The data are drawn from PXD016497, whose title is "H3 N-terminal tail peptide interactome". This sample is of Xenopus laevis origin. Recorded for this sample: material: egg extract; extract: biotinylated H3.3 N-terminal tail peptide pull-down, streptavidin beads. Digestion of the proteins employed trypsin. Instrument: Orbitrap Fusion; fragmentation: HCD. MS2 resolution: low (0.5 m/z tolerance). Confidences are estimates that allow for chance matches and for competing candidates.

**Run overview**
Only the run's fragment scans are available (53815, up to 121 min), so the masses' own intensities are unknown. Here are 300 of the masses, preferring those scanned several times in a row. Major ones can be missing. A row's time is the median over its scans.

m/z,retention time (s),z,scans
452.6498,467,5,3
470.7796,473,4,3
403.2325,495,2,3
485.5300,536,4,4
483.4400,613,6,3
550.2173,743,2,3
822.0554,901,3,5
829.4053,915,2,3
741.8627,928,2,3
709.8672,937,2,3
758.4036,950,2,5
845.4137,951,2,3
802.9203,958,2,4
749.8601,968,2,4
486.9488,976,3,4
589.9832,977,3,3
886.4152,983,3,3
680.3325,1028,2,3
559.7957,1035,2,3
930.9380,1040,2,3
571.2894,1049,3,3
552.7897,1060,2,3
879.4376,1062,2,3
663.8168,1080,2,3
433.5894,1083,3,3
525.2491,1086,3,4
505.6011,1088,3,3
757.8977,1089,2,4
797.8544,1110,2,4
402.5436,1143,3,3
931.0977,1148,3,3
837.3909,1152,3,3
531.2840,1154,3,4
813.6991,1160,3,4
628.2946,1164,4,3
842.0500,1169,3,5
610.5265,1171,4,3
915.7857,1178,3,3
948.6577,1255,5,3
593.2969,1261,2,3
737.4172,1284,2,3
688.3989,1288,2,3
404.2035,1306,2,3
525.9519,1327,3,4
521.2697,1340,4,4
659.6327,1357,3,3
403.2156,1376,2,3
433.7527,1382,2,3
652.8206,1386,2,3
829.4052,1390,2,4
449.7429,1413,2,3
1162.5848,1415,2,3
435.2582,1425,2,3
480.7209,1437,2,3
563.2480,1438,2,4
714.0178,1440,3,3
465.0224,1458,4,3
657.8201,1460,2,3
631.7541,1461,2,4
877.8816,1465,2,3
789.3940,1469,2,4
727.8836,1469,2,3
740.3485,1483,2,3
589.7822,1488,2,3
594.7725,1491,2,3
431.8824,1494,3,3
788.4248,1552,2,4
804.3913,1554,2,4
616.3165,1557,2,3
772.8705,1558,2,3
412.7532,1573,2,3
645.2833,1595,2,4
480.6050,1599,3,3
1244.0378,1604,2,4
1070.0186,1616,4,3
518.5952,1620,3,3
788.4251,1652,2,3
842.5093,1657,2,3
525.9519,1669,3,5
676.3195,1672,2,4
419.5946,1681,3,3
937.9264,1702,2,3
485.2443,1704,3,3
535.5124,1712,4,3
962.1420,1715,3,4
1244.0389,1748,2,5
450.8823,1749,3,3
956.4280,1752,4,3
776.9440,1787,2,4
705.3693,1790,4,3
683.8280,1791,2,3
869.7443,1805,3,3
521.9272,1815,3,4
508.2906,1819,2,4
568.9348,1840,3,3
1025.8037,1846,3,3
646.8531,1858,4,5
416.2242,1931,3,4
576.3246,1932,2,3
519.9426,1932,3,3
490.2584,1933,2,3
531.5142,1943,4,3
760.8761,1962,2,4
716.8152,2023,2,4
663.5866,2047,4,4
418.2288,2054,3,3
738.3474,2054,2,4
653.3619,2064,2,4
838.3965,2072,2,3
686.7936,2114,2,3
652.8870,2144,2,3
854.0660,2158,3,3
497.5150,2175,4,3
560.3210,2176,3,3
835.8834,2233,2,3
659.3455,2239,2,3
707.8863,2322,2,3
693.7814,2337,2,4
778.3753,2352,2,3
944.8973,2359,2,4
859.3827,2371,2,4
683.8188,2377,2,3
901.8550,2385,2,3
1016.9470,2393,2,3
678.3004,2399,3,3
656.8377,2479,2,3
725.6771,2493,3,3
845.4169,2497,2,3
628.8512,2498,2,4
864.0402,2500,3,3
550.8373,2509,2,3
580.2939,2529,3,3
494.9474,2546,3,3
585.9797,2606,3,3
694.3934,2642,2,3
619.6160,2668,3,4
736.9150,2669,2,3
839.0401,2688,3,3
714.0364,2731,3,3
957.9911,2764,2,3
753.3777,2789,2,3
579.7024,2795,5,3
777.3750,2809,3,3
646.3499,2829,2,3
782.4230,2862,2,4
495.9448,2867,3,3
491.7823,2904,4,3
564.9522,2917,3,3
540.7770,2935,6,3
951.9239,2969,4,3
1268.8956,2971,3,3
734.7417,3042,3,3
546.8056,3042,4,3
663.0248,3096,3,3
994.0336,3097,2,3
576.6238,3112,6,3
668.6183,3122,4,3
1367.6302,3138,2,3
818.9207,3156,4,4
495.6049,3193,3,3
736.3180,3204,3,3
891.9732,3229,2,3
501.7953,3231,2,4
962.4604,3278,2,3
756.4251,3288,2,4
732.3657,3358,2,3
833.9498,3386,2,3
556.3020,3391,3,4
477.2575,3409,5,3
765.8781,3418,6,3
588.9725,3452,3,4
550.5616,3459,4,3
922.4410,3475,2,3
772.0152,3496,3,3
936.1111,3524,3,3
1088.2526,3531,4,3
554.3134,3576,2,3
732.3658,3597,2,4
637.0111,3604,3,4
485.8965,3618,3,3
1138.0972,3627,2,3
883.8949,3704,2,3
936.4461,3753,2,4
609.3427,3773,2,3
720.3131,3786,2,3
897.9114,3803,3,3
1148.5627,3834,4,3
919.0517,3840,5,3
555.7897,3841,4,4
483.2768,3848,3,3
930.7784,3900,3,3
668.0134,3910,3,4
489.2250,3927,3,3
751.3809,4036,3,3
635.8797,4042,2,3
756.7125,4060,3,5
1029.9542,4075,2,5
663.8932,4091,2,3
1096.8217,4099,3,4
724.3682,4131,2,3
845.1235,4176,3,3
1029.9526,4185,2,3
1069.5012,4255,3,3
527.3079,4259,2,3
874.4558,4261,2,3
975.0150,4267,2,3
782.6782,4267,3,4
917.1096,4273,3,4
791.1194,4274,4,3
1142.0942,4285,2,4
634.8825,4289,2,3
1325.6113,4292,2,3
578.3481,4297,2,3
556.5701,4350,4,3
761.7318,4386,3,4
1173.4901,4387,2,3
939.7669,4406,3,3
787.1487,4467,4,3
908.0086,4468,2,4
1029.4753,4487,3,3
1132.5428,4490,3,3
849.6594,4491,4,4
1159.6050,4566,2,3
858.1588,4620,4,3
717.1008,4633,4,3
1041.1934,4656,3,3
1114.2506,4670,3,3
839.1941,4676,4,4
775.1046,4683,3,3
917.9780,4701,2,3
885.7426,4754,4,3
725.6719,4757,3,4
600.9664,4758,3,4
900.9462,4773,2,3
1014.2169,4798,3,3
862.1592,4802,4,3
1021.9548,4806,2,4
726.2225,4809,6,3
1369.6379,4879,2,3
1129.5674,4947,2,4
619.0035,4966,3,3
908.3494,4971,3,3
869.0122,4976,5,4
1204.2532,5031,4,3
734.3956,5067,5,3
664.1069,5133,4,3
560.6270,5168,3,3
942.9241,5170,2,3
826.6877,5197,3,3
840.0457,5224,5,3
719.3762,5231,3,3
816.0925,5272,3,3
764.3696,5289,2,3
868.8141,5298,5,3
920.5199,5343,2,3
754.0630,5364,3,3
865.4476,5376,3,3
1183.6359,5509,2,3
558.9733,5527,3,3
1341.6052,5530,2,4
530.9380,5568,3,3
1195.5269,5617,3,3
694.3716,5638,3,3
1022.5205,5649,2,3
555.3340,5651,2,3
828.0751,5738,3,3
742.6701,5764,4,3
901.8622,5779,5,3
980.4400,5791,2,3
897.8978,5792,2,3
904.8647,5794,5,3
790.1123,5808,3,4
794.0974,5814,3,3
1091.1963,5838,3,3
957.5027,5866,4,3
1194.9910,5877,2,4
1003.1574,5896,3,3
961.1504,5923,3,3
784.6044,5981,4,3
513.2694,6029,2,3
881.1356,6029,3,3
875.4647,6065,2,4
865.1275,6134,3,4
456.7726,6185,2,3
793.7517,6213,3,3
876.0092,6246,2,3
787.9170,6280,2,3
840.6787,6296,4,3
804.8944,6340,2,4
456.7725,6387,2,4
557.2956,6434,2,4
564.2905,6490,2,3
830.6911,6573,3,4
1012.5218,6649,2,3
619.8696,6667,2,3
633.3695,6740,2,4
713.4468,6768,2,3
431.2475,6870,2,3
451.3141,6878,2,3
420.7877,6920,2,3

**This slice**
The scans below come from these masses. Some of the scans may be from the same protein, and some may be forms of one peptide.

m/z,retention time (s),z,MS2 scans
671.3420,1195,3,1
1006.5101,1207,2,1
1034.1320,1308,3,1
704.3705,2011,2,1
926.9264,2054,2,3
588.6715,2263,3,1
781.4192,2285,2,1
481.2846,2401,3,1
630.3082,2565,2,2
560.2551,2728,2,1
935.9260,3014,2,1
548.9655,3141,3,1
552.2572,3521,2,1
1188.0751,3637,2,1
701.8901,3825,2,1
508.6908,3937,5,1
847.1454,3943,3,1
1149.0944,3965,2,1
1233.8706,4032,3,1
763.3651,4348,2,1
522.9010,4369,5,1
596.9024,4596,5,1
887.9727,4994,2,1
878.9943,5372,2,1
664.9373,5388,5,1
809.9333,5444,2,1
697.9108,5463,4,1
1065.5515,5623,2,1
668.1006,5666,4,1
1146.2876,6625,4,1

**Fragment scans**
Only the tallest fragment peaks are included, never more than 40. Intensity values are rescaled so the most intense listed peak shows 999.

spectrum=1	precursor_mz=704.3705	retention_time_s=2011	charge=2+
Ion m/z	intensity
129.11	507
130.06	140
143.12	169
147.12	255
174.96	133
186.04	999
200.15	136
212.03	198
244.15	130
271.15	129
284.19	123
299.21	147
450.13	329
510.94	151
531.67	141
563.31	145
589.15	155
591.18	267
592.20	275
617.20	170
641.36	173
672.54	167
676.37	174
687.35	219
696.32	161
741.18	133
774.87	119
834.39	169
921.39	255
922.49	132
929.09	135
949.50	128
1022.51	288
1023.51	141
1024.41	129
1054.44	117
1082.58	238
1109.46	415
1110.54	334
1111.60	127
Top hit: ANISTSGTLLSESK
Probability correct: 99%
Ions assigned:
b2: 186.04
y1-H2O: 129.11
y11: 1109.46
y11 iso1: 1110.54
y4: 450.13
y10: 1022.51
y9: 921.39
y1: 147.12
y6: 676.37
y8: 834.39
b3: 299.21
y5: 563.31
y10 iso1: 1023.51
y9 iso1: 922.49
a3: 271.15

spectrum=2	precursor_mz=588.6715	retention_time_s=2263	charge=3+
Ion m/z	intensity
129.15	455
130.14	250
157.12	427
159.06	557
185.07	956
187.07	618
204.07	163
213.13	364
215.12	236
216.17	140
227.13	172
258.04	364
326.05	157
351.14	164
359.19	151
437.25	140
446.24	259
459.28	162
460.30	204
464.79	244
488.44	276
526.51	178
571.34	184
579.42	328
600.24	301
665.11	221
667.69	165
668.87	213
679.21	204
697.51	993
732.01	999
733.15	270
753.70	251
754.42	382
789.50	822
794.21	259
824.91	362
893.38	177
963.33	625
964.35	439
Top hit: DAALGPIRELKPEQVK
Probability correct: 90%
Ions assigned:
y12^2: 697.51
y14^2: 789.50
b2: 187.07
a2: 159.06
y1-H2O: 129.15
y13^2: 754.42
b3: 258.04
y15^2: 824.91
y5: 600.24
y11^3: 446.24
b8: 794.21
y11^2: 668.87

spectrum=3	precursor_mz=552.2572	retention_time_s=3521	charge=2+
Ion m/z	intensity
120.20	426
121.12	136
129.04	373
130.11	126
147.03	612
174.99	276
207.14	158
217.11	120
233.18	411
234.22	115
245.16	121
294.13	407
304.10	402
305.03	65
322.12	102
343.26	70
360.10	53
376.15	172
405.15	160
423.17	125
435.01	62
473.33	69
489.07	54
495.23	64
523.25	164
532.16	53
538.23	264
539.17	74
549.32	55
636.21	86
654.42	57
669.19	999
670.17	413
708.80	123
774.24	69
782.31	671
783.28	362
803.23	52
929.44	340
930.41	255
Top hit: SSFIMDEFK
Probability correct: 99%
Ions assigned:
y5: 669.19
y6: 782.31
y1 or a2: 147.03
imm F: 120.20
y5 iso1: 670.17
y2 or a3: 294.13
b3-H2O: 304.10
y1-H2O: 129.04
y6 iso1: 783.28
y7: 929.44
b2: 174.99
y4: 538.23
y7 iso1: 930.41
y3-H2O: 405.15
y3: 423.17
b3: 322.12
y4 iso1: 539.17

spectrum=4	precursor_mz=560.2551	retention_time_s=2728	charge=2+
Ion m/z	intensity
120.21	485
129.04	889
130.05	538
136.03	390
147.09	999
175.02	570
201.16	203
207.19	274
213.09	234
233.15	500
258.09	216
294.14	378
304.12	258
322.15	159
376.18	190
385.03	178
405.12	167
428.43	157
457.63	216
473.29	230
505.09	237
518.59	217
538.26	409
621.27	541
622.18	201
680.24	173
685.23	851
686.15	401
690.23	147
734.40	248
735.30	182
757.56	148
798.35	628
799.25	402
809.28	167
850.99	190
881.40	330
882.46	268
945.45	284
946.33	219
Compared with scan 3, this peptide measures about 16.00 Da heavier. The peaks in common include that scan's b2, b3 and y4. Shifted by that mass: that scan's y5 to 685.23, y6 to 798.35, y7 to 945.45.
Top hit: SSFIM[Oxidation]DEFK
Probability correct: 99%
Ions assigned:
y1 or a2: 147.09
y1-H2O: 129.04
y5: 685.23
y6: 798.35
b2: 175.02
imm F: 120.21
y4: 538.26
y6 iso1: 799.25
y5 iso1: 686.15
y2 or a3: 294.14
y7: 945.45
b3-H2O: 304.12
y7^2: 473.29
y7 iso1: 946.33
y3-H2O: 405.12
b3: 322.15

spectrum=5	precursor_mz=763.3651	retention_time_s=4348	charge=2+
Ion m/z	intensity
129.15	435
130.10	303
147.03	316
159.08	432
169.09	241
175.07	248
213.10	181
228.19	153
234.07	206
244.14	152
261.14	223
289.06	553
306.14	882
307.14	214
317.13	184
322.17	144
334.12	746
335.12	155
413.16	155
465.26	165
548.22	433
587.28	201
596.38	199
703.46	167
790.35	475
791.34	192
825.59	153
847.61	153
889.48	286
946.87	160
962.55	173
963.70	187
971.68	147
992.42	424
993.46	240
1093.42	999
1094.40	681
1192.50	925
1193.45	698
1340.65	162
Top hit: WFVTCVNQPEFR
Probability correct: 99%
Ions assigned:
y9: 1093.42
y10: 1192.50
a2: 306.14
b2: 334.12
y10 iso1: 1193.45
y9 iso1: 1094.40
y6: 790.35
y4: 548.22
y8: 992.42
y7: 889.48
y1: 175.07
y8 iso1: 993.46
y6 iso1: 791.34
b2-NH3: 317.13
y2: 322.17

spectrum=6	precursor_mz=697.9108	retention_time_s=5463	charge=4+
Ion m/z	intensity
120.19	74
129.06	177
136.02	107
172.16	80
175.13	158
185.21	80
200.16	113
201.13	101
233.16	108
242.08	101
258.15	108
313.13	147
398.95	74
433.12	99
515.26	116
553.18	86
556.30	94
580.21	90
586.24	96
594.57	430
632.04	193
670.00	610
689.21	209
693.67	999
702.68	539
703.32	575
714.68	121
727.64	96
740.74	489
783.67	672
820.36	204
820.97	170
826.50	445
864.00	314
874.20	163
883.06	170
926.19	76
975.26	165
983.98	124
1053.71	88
Top hit: QALQEIVILPSIRPELFTGLRAPAR
Probability correct: 90%
Ions assigned:
precursor-H2O^4: 693.67
y21^3: 783.67
y18^3: 670.00
y20^3 or y7: 740.74
y22^3: 826.50
y16^3: 594.57
y23^3: 864.00
y1: 175.13
b3: 313.13
b2: 200.16
y19^2 or b19^2: 1053.71
a2 or y3^2: 172.16
imm F: 120.19

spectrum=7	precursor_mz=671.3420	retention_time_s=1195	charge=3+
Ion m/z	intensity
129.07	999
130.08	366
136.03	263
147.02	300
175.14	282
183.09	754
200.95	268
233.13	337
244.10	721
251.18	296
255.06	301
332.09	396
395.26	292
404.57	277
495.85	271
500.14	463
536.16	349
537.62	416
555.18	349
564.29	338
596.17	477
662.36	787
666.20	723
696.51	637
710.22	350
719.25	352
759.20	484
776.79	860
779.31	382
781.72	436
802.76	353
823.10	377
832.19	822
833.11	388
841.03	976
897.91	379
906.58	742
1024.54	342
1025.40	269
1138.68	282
Top hit: [Acetyl]-SAMENGQDLAEQPVKKPK
Probability correct: 99%
Ions assigned:
y1-H2O: 129.07
y15^2: 841.03
y14^2: 776.79
b2-H2O: 183.09
y16^2: 906.58
y2: 244.10
y6: 696.51
y4: 500.14
b3: 332.09
y13^2: 719.25
y9: 1024.54
y1: 147.02
y4^2: 251.18
y9 iso1: 1025.40
b2: 200.95

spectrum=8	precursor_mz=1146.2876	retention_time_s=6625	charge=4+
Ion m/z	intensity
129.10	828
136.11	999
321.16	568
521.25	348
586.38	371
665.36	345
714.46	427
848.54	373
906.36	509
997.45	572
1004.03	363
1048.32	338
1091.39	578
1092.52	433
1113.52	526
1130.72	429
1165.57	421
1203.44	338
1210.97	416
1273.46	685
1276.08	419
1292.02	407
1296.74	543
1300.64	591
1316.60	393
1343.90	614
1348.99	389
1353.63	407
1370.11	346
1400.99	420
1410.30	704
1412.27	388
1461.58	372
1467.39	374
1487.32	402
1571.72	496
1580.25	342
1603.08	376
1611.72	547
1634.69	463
Top hit: no reliable match

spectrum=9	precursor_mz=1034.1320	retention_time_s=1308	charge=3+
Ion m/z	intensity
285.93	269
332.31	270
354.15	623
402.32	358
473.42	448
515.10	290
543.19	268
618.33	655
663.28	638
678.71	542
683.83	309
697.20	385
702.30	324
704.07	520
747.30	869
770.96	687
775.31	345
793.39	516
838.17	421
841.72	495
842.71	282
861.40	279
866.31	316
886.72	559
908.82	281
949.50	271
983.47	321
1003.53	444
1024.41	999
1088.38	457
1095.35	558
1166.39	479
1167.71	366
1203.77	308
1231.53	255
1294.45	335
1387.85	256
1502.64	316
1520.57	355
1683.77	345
Top hit: GGNSGISETQSSGQQYPQQAAYDQQASGQK
Probability correct: 90%
Ions assigned:
y9: 1024.41
y6: 618.33
y10: 1095.35
y15^2: 841.72
y11: 1166.39
b12-NH3: 1088.38
b20^2: 1003.53
y12: 1294.45
b8: 702.30
y8: 861.40
y3: 332.31

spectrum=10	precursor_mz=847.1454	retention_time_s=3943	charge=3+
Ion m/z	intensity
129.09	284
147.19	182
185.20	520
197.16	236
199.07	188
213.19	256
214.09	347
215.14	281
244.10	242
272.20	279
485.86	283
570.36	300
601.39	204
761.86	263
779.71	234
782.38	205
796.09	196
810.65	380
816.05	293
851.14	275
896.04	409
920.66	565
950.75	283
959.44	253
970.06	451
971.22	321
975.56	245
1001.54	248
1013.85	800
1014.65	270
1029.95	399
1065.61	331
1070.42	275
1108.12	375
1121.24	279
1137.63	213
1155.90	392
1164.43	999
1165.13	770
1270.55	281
Top hit: VISTLSVGFDHLALDEIKQRGIK
Probability correct: 90%
Ions assigned:
y21^2: 1164.43
y18^2: 1013.85
y16^2: 920.66
a2: 185.20
y17^2 or b18^2: 970.06
y1-H2O: 129.09
y11: 1270.55
a3: 272.20
y19^2: 1070.42
b2: 213.19
b10-H2O: 1001.54
y5 or b6: 601.39
y1: 147.19

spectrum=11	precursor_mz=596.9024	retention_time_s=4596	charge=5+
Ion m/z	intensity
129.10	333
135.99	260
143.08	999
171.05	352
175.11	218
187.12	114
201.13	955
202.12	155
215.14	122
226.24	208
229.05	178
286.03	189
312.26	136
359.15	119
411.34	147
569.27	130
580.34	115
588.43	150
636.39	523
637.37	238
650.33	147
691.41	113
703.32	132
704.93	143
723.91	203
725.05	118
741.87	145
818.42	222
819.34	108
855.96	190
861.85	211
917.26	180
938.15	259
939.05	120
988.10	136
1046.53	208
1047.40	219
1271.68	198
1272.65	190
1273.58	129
Top hit: GLDIENVQHVINYDVPKEVDEYVHR
Probability correct: 99%
Ions assigned:
a2: 143.08
y10^2: 636.39
b2: 171.05
imm Y: 135.99
y6: 818.42
y1: 175.11
y8: 1046.53
y10: 1271.68
y10 iso1: 1272.65
b3: 286.03
y7: 917.26
y3: 411.34
y17^3: 704.93
y2: 312.26
y16^2: 988.10
y5: 703.32
y6 iso1: 819.34

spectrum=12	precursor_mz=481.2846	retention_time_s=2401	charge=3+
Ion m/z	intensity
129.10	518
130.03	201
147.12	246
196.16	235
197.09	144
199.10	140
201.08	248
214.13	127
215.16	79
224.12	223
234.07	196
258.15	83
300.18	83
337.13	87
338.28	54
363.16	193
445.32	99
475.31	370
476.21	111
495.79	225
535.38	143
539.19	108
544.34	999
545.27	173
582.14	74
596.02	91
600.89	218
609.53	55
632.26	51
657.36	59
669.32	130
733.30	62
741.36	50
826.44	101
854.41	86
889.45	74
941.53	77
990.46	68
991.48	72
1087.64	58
Top hit: QLLPTGLRESISK
Probability correct: 99%
Ions assigned:
y10^2: 544.34
y1-H2O: 129.10
precursor-H2O^3: 475.31
y1: 147.12
y9^2 or b9-H2O^2: 495.79
b2-H2O: 224.12
y11^2: 600.89
y2: 234.07
b5-H2O or y10-H2O^2: 535.38
a2: 214.13
y8^2: 445.32
b11-H2O^2: 596.02
b3-H2O: 337.13
y8: 889.45
b9-NH3: 991.48
y9: 990.46
y12^2: 657.36
y10: 1087.64

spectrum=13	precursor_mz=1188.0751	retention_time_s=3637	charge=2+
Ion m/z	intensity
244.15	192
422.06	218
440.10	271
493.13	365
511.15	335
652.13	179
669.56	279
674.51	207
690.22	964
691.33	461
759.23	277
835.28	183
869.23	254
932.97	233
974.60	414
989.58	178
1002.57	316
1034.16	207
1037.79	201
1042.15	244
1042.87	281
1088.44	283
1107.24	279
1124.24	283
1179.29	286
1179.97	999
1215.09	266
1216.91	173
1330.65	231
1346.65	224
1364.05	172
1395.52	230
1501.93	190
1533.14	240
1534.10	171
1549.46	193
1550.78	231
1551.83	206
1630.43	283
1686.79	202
Top hit: EYFAWEGEFKNVGKPFNQGK
Probability correct: 90%
Ions assigned:
precursor-NH3^2: 1179.97
y6: 690.22
y6 iso1: 691.33
y9: 974.60
b4-H2O: 493.13
b4: 511.15
precursor-H2O^2: 1179.29
y10: 1088.44
b3: 440.10
y18^2: 1042.15
y16^2: 932.97
y12-NH3: 1346.65
b3-H2O: 422.06

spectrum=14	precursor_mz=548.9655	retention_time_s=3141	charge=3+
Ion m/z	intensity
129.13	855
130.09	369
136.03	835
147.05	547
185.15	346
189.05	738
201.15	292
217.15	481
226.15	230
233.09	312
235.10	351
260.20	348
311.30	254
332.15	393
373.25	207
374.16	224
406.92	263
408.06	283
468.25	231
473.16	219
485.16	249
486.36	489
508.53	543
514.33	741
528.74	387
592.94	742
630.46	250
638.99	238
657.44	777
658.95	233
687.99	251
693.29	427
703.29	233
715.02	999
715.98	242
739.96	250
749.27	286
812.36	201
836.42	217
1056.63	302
Top hit: SEDEPTRSLSGLILK
Probability correct: 99%
Ions assigned:
y13^2: 715.02
y1-H2O: 129.13
y12^2: 657.44
y11^2: 592.94
a2: 189.05
y1: 147.05
b9^2: 508.53
y4: 486.36
b2: 217.15
b13^2: 693.29
b3: 332.15
y2: 260.20
b7^2: 408.06
y8-H2O^2: 406.92
y6: 630.46
y3: 373.25

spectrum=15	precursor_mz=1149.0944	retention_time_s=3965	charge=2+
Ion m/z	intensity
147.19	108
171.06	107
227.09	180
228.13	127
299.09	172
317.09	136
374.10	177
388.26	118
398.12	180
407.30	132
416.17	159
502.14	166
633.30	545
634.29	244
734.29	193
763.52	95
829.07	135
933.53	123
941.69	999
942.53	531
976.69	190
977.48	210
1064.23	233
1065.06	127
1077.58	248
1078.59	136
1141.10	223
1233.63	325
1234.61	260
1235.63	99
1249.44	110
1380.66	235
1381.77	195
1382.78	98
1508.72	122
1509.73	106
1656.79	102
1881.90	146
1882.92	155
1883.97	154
Top hit: VASSAPEFQFGVTNKTPEFLK
Probability correct: 99%
Ions assigned:
y16^2: 941.69
y5: 633.30
y11: 1233.63
y11 iso1: 1234.61
y9: 1077.58
y5 iso1: 634.29
y12: 1380.66
y19^2: 1064.23
y17^2: 977.48
y12 iso1: 1381.77
y6: 734.29
b5-H2O: 398.12
b5: 416.17
y16 iso1: 1882.92
y16: 1881.90
y9 iso1: 1078.59
a4: 317.09
y3: 407.30
y13: 1508.72
a5: 388.26
y1: 147.19
b2: 171.06
y13 iso1: 1509.73

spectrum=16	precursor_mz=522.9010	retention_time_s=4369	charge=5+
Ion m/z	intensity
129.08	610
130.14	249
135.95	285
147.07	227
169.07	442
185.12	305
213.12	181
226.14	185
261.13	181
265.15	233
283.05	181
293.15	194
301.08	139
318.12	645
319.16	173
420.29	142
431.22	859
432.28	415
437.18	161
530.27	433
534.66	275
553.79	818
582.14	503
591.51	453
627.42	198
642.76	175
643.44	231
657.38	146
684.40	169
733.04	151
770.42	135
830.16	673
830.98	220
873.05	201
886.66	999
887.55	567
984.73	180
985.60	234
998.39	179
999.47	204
Top hit: YELHNLLDKPQLHGIPVLVLGNK
Probability correct: 99%
Ions assigned:
b15^2: 886.66
y4: 431.22
b14^3: 553.79
b14^2: 830.16
y3: 318.12
y1-H2O: 129.08
b15^3: 591.51
y5: 530.27
imm Y: 135.95
b13^3: 534.66
a2: 265.15
y6: 643.44
y1: 147.07
b2: 293.15
y2: 261.13
b17^2: 984.73
b8: 998.39
b12^2: 733.04
b5: 657.38
y8^2: 420.29
y3-NH3: 301.08
b6: 770.42

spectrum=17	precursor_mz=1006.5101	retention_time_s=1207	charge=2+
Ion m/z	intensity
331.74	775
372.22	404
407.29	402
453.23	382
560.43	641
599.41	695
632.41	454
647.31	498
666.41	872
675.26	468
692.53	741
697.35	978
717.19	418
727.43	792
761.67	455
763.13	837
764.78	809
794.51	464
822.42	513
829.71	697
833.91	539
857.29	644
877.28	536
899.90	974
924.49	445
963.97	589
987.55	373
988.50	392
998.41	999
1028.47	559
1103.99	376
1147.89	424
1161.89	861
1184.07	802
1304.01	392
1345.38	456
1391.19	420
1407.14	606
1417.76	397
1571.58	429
Top hit: [Acetyl]-SAMENGQDLAEQPVKKPK
Probability correct: 85%
Ions assigned:
y5: 599.41
b8-H2O: 857.29
b6: 632.41
y3: 372.22
b9: 988.50

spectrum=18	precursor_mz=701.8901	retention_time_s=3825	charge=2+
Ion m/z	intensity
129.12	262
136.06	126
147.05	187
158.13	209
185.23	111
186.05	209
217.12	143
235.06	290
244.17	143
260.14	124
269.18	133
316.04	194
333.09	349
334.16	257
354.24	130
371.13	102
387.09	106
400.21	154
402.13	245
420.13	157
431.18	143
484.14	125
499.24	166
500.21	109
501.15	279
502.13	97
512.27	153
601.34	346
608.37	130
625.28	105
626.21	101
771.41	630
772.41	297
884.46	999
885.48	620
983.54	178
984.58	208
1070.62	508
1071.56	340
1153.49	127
Top hit: NAM[Oxidation]SVLAVNNLLK
Probability correct: 99%
Ions assigned:
y8: 884.46
y7: 771.41
y8 iso1: 885.48
y10: 1070.62
b3: 333.09
y5: 601.34
y10 iso1: 1071.56
y7 iso1: 772.41
b5-H2O: 501.15
y1-H2O: 129.12
b4-H2O: 402.13
a2: 158.13
b2: 186.05
b3-NH3: 316.04
y1: 147.05
y9: 983.54
b4: 420.13
y2: 260.14

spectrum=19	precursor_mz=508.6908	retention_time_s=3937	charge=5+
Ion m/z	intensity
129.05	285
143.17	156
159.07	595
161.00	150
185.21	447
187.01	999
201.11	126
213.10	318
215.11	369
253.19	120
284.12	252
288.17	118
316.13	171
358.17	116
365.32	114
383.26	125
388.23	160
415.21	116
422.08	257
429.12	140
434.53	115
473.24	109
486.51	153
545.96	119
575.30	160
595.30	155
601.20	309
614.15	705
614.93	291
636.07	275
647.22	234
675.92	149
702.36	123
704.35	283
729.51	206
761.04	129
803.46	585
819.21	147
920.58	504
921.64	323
Top hit: VISTLSVGFDHLALDEIKQRGIK
Probability correct: 99%
Ions assigned:
y16^3: 614.15
y3^2: 159.07
y16^2: 920.58
a2: 185.21
b2: 213.10
y5 or b6: 601.20
y1-H2O: 129.05
y11^2: 636.07
y17^3 or b18^3: 647.22
y6: 729.51
y15^3: 595.30
y8^2: 486.51
y13^2: 761.04
b4-H2O: 383.26
y14^3: 545.96
y6^2: 365.32
y4: 473.24

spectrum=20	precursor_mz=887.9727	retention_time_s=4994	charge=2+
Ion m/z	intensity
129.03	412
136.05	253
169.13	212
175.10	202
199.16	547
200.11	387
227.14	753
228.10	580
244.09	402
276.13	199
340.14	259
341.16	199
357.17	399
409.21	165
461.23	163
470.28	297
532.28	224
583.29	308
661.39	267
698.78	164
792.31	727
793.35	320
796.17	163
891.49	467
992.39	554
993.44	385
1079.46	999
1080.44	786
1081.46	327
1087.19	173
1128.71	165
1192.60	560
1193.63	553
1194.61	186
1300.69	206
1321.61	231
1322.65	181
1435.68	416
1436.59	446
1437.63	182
Top hit: LIINELSTVMEANATR
Probability correct: 99%
Ions assigned:
y10: 1079.46
y10 iso1: 1080.44
b2: 227.14
y7: 792.31
y11: 1192.60
y9: 992.39
a2: 199.16
y8: 891.49
y13 iso1: 1436.59
y13: 1435.68
y9 iso1: 993.44
y7 iso1: 793.35
b5: 583.29
y6 or y12^2: 661.39
b3: 340.14
y12: 1321.61
y5: 532.28
y1: 175.10
y2: 276.13
y12 iso1: 1322.65
y4: 461.23

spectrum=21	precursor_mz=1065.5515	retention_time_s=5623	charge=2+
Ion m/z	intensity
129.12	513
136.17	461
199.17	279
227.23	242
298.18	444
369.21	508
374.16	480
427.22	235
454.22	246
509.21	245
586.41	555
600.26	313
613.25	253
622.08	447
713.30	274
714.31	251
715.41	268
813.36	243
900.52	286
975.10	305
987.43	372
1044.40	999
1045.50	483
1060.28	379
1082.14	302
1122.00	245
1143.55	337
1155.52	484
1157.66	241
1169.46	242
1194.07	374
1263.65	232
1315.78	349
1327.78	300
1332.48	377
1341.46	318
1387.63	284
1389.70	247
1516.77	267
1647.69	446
Top hit: unidentified

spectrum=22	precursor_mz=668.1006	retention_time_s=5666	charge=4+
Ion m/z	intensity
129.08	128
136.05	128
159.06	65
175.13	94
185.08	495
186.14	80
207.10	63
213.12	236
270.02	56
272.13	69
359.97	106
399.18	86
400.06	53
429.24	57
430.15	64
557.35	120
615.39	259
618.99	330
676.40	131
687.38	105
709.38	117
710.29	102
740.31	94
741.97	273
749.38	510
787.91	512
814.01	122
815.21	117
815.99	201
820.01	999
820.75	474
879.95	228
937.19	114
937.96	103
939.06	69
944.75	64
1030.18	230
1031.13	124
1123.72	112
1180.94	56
Top hit: IVPDGEWDKFMDALREPLPATIR
Probability correct: 99%
Ions assigned:
y21^3: 820.01
y19^3: 749.38
a2: 185.08
y11^2: 618.99
y13^2: 741.97
b2: 213.12
y17^2: 1030.18
y15^2: 879.95
y12^2: 676.40
y5: 557.35
y16^2: 937.19
y17^3: 687.38
y1: 175.13
b7^2: 399.18
imm W: 159.06
y20^2: 1180.94

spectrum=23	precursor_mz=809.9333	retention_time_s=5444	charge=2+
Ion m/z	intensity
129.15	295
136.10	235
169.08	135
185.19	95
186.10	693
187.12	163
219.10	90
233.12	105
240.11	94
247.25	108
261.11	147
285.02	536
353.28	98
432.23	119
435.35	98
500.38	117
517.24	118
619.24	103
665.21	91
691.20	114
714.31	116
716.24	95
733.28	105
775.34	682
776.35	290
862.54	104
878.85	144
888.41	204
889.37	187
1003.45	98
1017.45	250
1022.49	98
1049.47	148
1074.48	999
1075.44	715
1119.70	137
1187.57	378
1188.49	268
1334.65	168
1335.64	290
Top hit: GQVFIGELPQDFLR
Probability correct: 99%
Ions assigned:
y9: 1074.48
y9 iso1: 1075.44
b2: 186.10
y6: 775.34
b3: 285.02
y10: 1187.57
y6 iso1: 776.35
y10 iso1: 1188.49
y8: 1017.45
y7: 888.41
y11: 1334.65
b2-NH3: 169.08
b4: 432.23
a5: 517.24
y8-H2O^2: 500.38
b7-NH3: 714.31
y3: 435.35

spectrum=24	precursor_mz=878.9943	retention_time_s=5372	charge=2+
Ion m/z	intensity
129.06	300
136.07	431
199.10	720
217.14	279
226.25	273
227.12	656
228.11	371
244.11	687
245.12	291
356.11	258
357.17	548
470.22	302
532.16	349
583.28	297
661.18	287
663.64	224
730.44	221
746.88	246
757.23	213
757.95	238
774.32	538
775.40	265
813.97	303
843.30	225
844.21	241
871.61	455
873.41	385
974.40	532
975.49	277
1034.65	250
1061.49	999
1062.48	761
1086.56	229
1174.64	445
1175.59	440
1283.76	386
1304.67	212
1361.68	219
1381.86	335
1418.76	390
Top hit: LIINELSTVIEANATR
Probability correct: 99%
Ions assigned:
y10: 1061.49
y10 iso1: 1062.48
a2: 199.10
b2: 227.12
y7: 774.32
y9: 974.40
y11: 1174.64
y8: 873.41
y5: 532.16
b5: 583.28
y6: 661.18
y9 iso1: 975.49
y7 iso1: 775.40

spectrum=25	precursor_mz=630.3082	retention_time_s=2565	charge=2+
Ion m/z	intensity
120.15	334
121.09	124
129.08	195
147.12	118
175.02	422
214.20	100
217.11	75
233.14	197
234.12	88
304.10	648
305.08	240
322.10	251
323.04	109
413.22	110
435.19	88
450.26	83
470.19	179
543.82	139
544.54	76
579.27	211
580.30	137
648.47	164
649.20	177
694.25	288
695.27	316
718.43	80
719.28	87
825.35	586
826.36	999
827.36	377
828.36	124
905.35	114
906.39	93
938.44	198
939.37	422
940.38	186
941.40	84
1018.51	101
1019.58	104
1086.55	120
Compared with scan 3, this peptide measures about 156.10 Da heavier. Recurring here: that scan's b3. Moved by the same mass: that scan's y3 to 579.27 (y4 here), y4 to 694.25 (y5 here), y5 to 825.35 (y6 here), y6 to 938.44 (y7 here).
Top hit: SSFIMDEFKR
Probability correct: 99%
Ions assigned:
b3-H2O: 304.10
y6: 825.35
b8-H2O: 939.37
b2 or y1: 175.02
imm F: 120.15
y5: 694.25
b3: 322.10
y4: 579.27
y7: 938.44
b8-H2O iso1: 940.38
y7^2: 470.19
a2: 147.12
y6^2: 413.22
b4: 435.19
y3: 450.26

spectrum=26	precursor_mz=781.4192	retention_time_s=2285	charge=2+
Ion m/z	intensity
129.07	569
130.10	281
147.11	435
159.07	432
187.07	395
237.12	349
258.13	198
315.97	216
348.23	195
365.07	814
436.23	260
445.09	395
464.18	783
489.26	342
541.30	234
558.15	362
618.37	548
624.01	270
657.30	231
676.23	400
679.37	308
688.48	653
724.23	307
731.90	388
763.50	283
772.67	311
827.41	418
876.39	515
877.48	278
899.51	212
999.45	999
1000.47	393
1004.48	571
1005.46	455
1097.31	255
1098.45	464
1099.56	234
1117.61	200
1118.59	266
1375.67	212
Top hit: SVEELKAELVSTEK
Probability correct: 99%
Ions assigned:
b9: 999.45
y4: 464.18
y12^2: 688.48
y9: 1004.48
y1-H2O: 129.07
y8: 876.39
b10: 1098.45
y9 iso1: 1005.46
y1: 147.11
a2: 159.07
y6: 676.23
b2: 187.07
b4: 445.09
b9 iso1: 1000.47
b5: 558.15
precursor-H2O^2: 772.67
y8 iso1: 877.48
y11^2: 624.01
b3: 315.97
y12: 1375.67
y10: 1117.61
y2-H2O: 258.13

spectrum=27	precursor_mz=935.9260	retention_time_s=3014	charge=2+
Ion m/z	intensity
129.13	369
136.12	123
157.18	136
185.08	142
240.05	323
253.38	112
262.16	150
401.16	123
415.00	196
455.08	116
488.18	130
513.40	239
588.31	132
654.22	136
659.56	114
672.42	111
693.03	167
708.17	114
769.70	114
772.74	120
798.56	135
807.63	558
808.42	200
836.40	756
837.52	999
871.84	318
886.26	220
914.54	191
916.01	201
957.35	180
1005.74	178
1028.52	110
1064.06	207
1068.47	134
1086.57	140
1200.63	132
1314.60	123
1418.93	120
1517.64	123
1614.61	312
Top hit: EKPSDDLEANTFFDSR
Probability correct: 99%
Ions assigned:
y14^2: 807.63
b2-H2O: 240.05
y15^2: 871.84
y7: 886.26
b8: 914.54
y8: 957.35
y2: 262.16
y9: 1086.57
b6-H2O: 654.22
y1-H2O: 157.18
y14-H2O^2: 798.56
y9-H2O: 1068.47
b11: 1200.63
y11: 1314.60
b6: 672.42

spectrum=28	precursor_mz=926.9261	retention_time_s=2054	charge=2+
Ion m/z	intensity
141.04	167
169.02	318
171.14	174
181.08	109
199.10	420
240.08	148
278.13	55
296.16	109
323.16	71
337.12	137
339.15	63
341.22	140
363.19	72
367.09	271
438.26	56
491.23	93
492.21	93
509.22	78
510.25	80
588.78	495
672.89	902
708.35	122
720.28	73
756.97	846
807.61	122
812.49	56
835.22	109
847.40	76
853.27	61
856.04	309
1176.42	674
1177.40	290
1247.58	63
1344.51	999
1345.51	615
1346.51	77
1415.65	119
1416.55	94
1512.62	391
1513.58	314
Top hit: AAPTPAPAPEDDLDESEK
Probability correct: 98%
Ions assigned:
y12: 1344.51
y12^2: 672.89
y14^2: 756.97
y10: 1176.42
y12 iso1: 1345.51
y10^2: 588.78
y14: 1512.62
y14 iso1: 1513.58
y16^2: 856.04
y10 iso1: 1177.40
b3: 240.08
b4: 341.22
y15^2: 807.61
y13^2: 708.35
y13: 1415.65
y7: 835.22
y13 iso1: 1416.55
y4: 492.21
b6-H2O: 491.23
b6: 509.22
y6: 720.28
y3: 363.19
b4-H2O: 323.16
y11: 1247.58
b5: 438.26

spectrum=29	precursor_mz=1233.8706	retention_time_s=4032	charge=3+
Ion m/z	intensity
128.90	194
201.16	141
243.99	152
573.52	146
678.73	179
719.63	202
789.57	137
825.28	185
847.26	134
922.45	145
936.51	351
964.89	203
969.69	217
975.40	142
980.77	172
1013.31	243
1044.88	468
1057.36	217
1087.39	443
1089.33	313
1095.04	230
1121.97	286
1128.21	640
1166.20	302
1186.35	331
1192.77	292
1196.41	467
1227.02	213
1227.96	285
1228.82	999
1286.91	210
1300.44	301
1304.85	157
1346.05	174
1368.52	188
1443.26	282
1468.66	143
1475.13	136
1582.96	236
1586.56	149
Top hit: no reliable match

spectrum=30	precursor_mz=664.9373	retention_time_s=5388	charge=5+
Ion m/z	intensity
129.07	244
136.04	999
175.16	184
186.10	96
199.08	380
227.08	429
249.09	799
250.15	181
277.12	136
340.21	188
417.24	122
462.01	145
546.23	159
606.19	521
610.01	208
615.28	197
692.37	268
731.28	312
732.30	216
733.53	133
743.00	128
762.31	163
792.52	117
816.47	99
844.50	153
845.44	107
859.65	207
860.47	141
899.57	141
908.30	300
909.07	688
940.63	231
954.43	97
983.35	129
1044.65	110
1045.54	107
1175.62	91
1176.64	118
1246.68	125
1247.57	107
Top hit: YLPELMAEKDSLDPSFTHAMSLLGKEIER
Probability correct: 99%
Ions assigned:
imm Y: 136.04
a2: 249.09
y16^3: 606.19
y6: 731.28
y16^2: 908.30
y12^2 or b18^3: 692.37
y1: 175.16
y4: 546.23
y7: 844.50
y16-H2O^2: 899.57
b2: 277.12
y26^3: 983.35
y13^2: 743.00
y11: 1246.68
y3: 417.24
y9: 1044.65
y11 iso1: 1247.57
y14^2: 816.47
y10: 1175.62

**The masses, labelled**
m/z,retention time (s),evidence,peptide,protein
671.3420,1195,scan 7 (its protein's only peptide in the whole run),[Acetyl]-SAMENGQDLAEQPVKKPK,Eyes absent homolog (A0A974DNB4) (rests on one peptide)
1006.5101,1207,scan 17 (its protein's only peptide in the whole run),[Acetyl]-SAMENGQDLAEQPVKKPK,Eyes absent homolog (A0A974DNB4) (rests on one peptide)
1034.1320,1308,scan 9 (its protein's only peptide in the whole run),GGNSGISETQSSGQQYPQQAAYDQQASGQK,taf15.S (rests on one peptide)
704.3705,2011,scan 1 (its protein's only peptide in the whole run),ANISTSGTLLSESK,cep192.L (rests on one peptide)
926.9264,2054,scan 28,AAPTPAPAPEDDLDESEK,eef1g-a
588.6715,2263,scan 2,DAALGPIRELKPEQVK,spast
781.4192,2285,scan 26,SVEELKAELVSTEK,Glyoxylate reductase/hydroxypyruvate reductase (Q6NTT1)
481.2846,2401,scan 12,QLLPTGLRESISK,ipo9.S
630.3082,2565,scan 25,SSFIMDEFKR,eef1g-a (or a close relative)
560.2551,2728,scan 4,SSFIM[Oxidation]DEFK,eef1g-a (or a close relative)
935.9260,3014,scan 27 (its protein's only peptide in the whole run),EKPSDDLEANTFFDSR,prpf3.S (rests on one peptide)
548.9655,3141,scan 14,SEDEPTRSLSGLILK,tnpo1.L
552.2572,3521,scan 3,SSFIMDEFK,eef1g-a (or a close relative)
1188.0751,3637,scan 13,EYFAWEGEFKNVGKPFNQGK,eef1g-a
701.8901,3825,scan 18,NAM[Oxidation]SVLAVNNLLK,Glyoxylate reductase/hydroxypyruvate reductase (Q6NTT1)
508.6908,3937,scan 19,VISTLSVGFDHLALDEIKQRGIK,Glyoxylate reductase/hydroxypyruvate reductase (Q6NTT1)
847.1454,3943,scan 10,VISTLSVGFDHLALDEIKQRGIK,Glyoxylate reductase/hydroxypyruvate reductase (Q6NTT1)
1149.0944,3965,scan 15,VASSAPEFQFGVTNKTPEFLK,eef1g-a
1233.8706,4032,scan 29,unknown,-
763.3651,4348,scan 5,WFVTCVNQPEFR,eef1g-a (or a close relative)
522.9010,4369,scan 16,YELHNLLDKPQLHGIPVLVLGNK,arl10b.L
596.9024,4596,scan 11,GLDIENVQHVINYDVPKEVDEYVHR,ddx4
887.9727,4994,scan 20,LIINELSTVMEANATR,a variant or close relative of ipo9.S
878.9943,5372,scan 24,LIINELSTVIEANATR,ipo9.S
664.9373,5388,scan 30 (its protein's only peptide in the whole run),YLPELMAEKDSLDPSFTHAMSLLGKEIER,"KH domain-containing, RNA-binding, signal transduction-associated protein 1 (A0A974HVR4) (rests on one peptide)"
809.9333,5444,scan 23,GQVFIGELPQDFLR,tollip-a (or a close relative)
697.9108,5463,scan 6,QALQEIVILPSIRPELFTGLRAPAR,spast
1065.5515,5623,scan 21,unknown,-
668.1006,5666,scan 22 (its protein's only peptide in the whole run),IVPDGEWDKFMDALREPLPATIR,nsun2 (rests on one peptide)
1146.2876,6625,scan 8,unknown,-

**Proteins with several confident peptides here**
- Scans 2 and 6: 2 peptides of Spastin (spast, Q6AZT2). These scans cover residues 336-360 and 539-554 of its 600 residues.
- Scans 3, 4, 5, 13, 15, 25 and 28: 6 peptides of Elongation factor 1-gamma-A (eef1g-a, P26642). These scans cover residues 31-51, 190-201, 250-267, 285-294 and 414-433 of its 436 residues. 3 of the peptides could also come from a close relative.
- Scans 10, 18, 19 and 26: 3 peptides of Glyoxylate reductase/hydroxypyruvate reductase (LOC398508, Q6NTT1). These scans cover residues 92-114, 206-219 and 318-330 of its 343 residues.
- Scans 12, 20 and 24: 3 peptides of Importin-9 (ipo9.S, A0A1L8H7C4) or of its close relatives.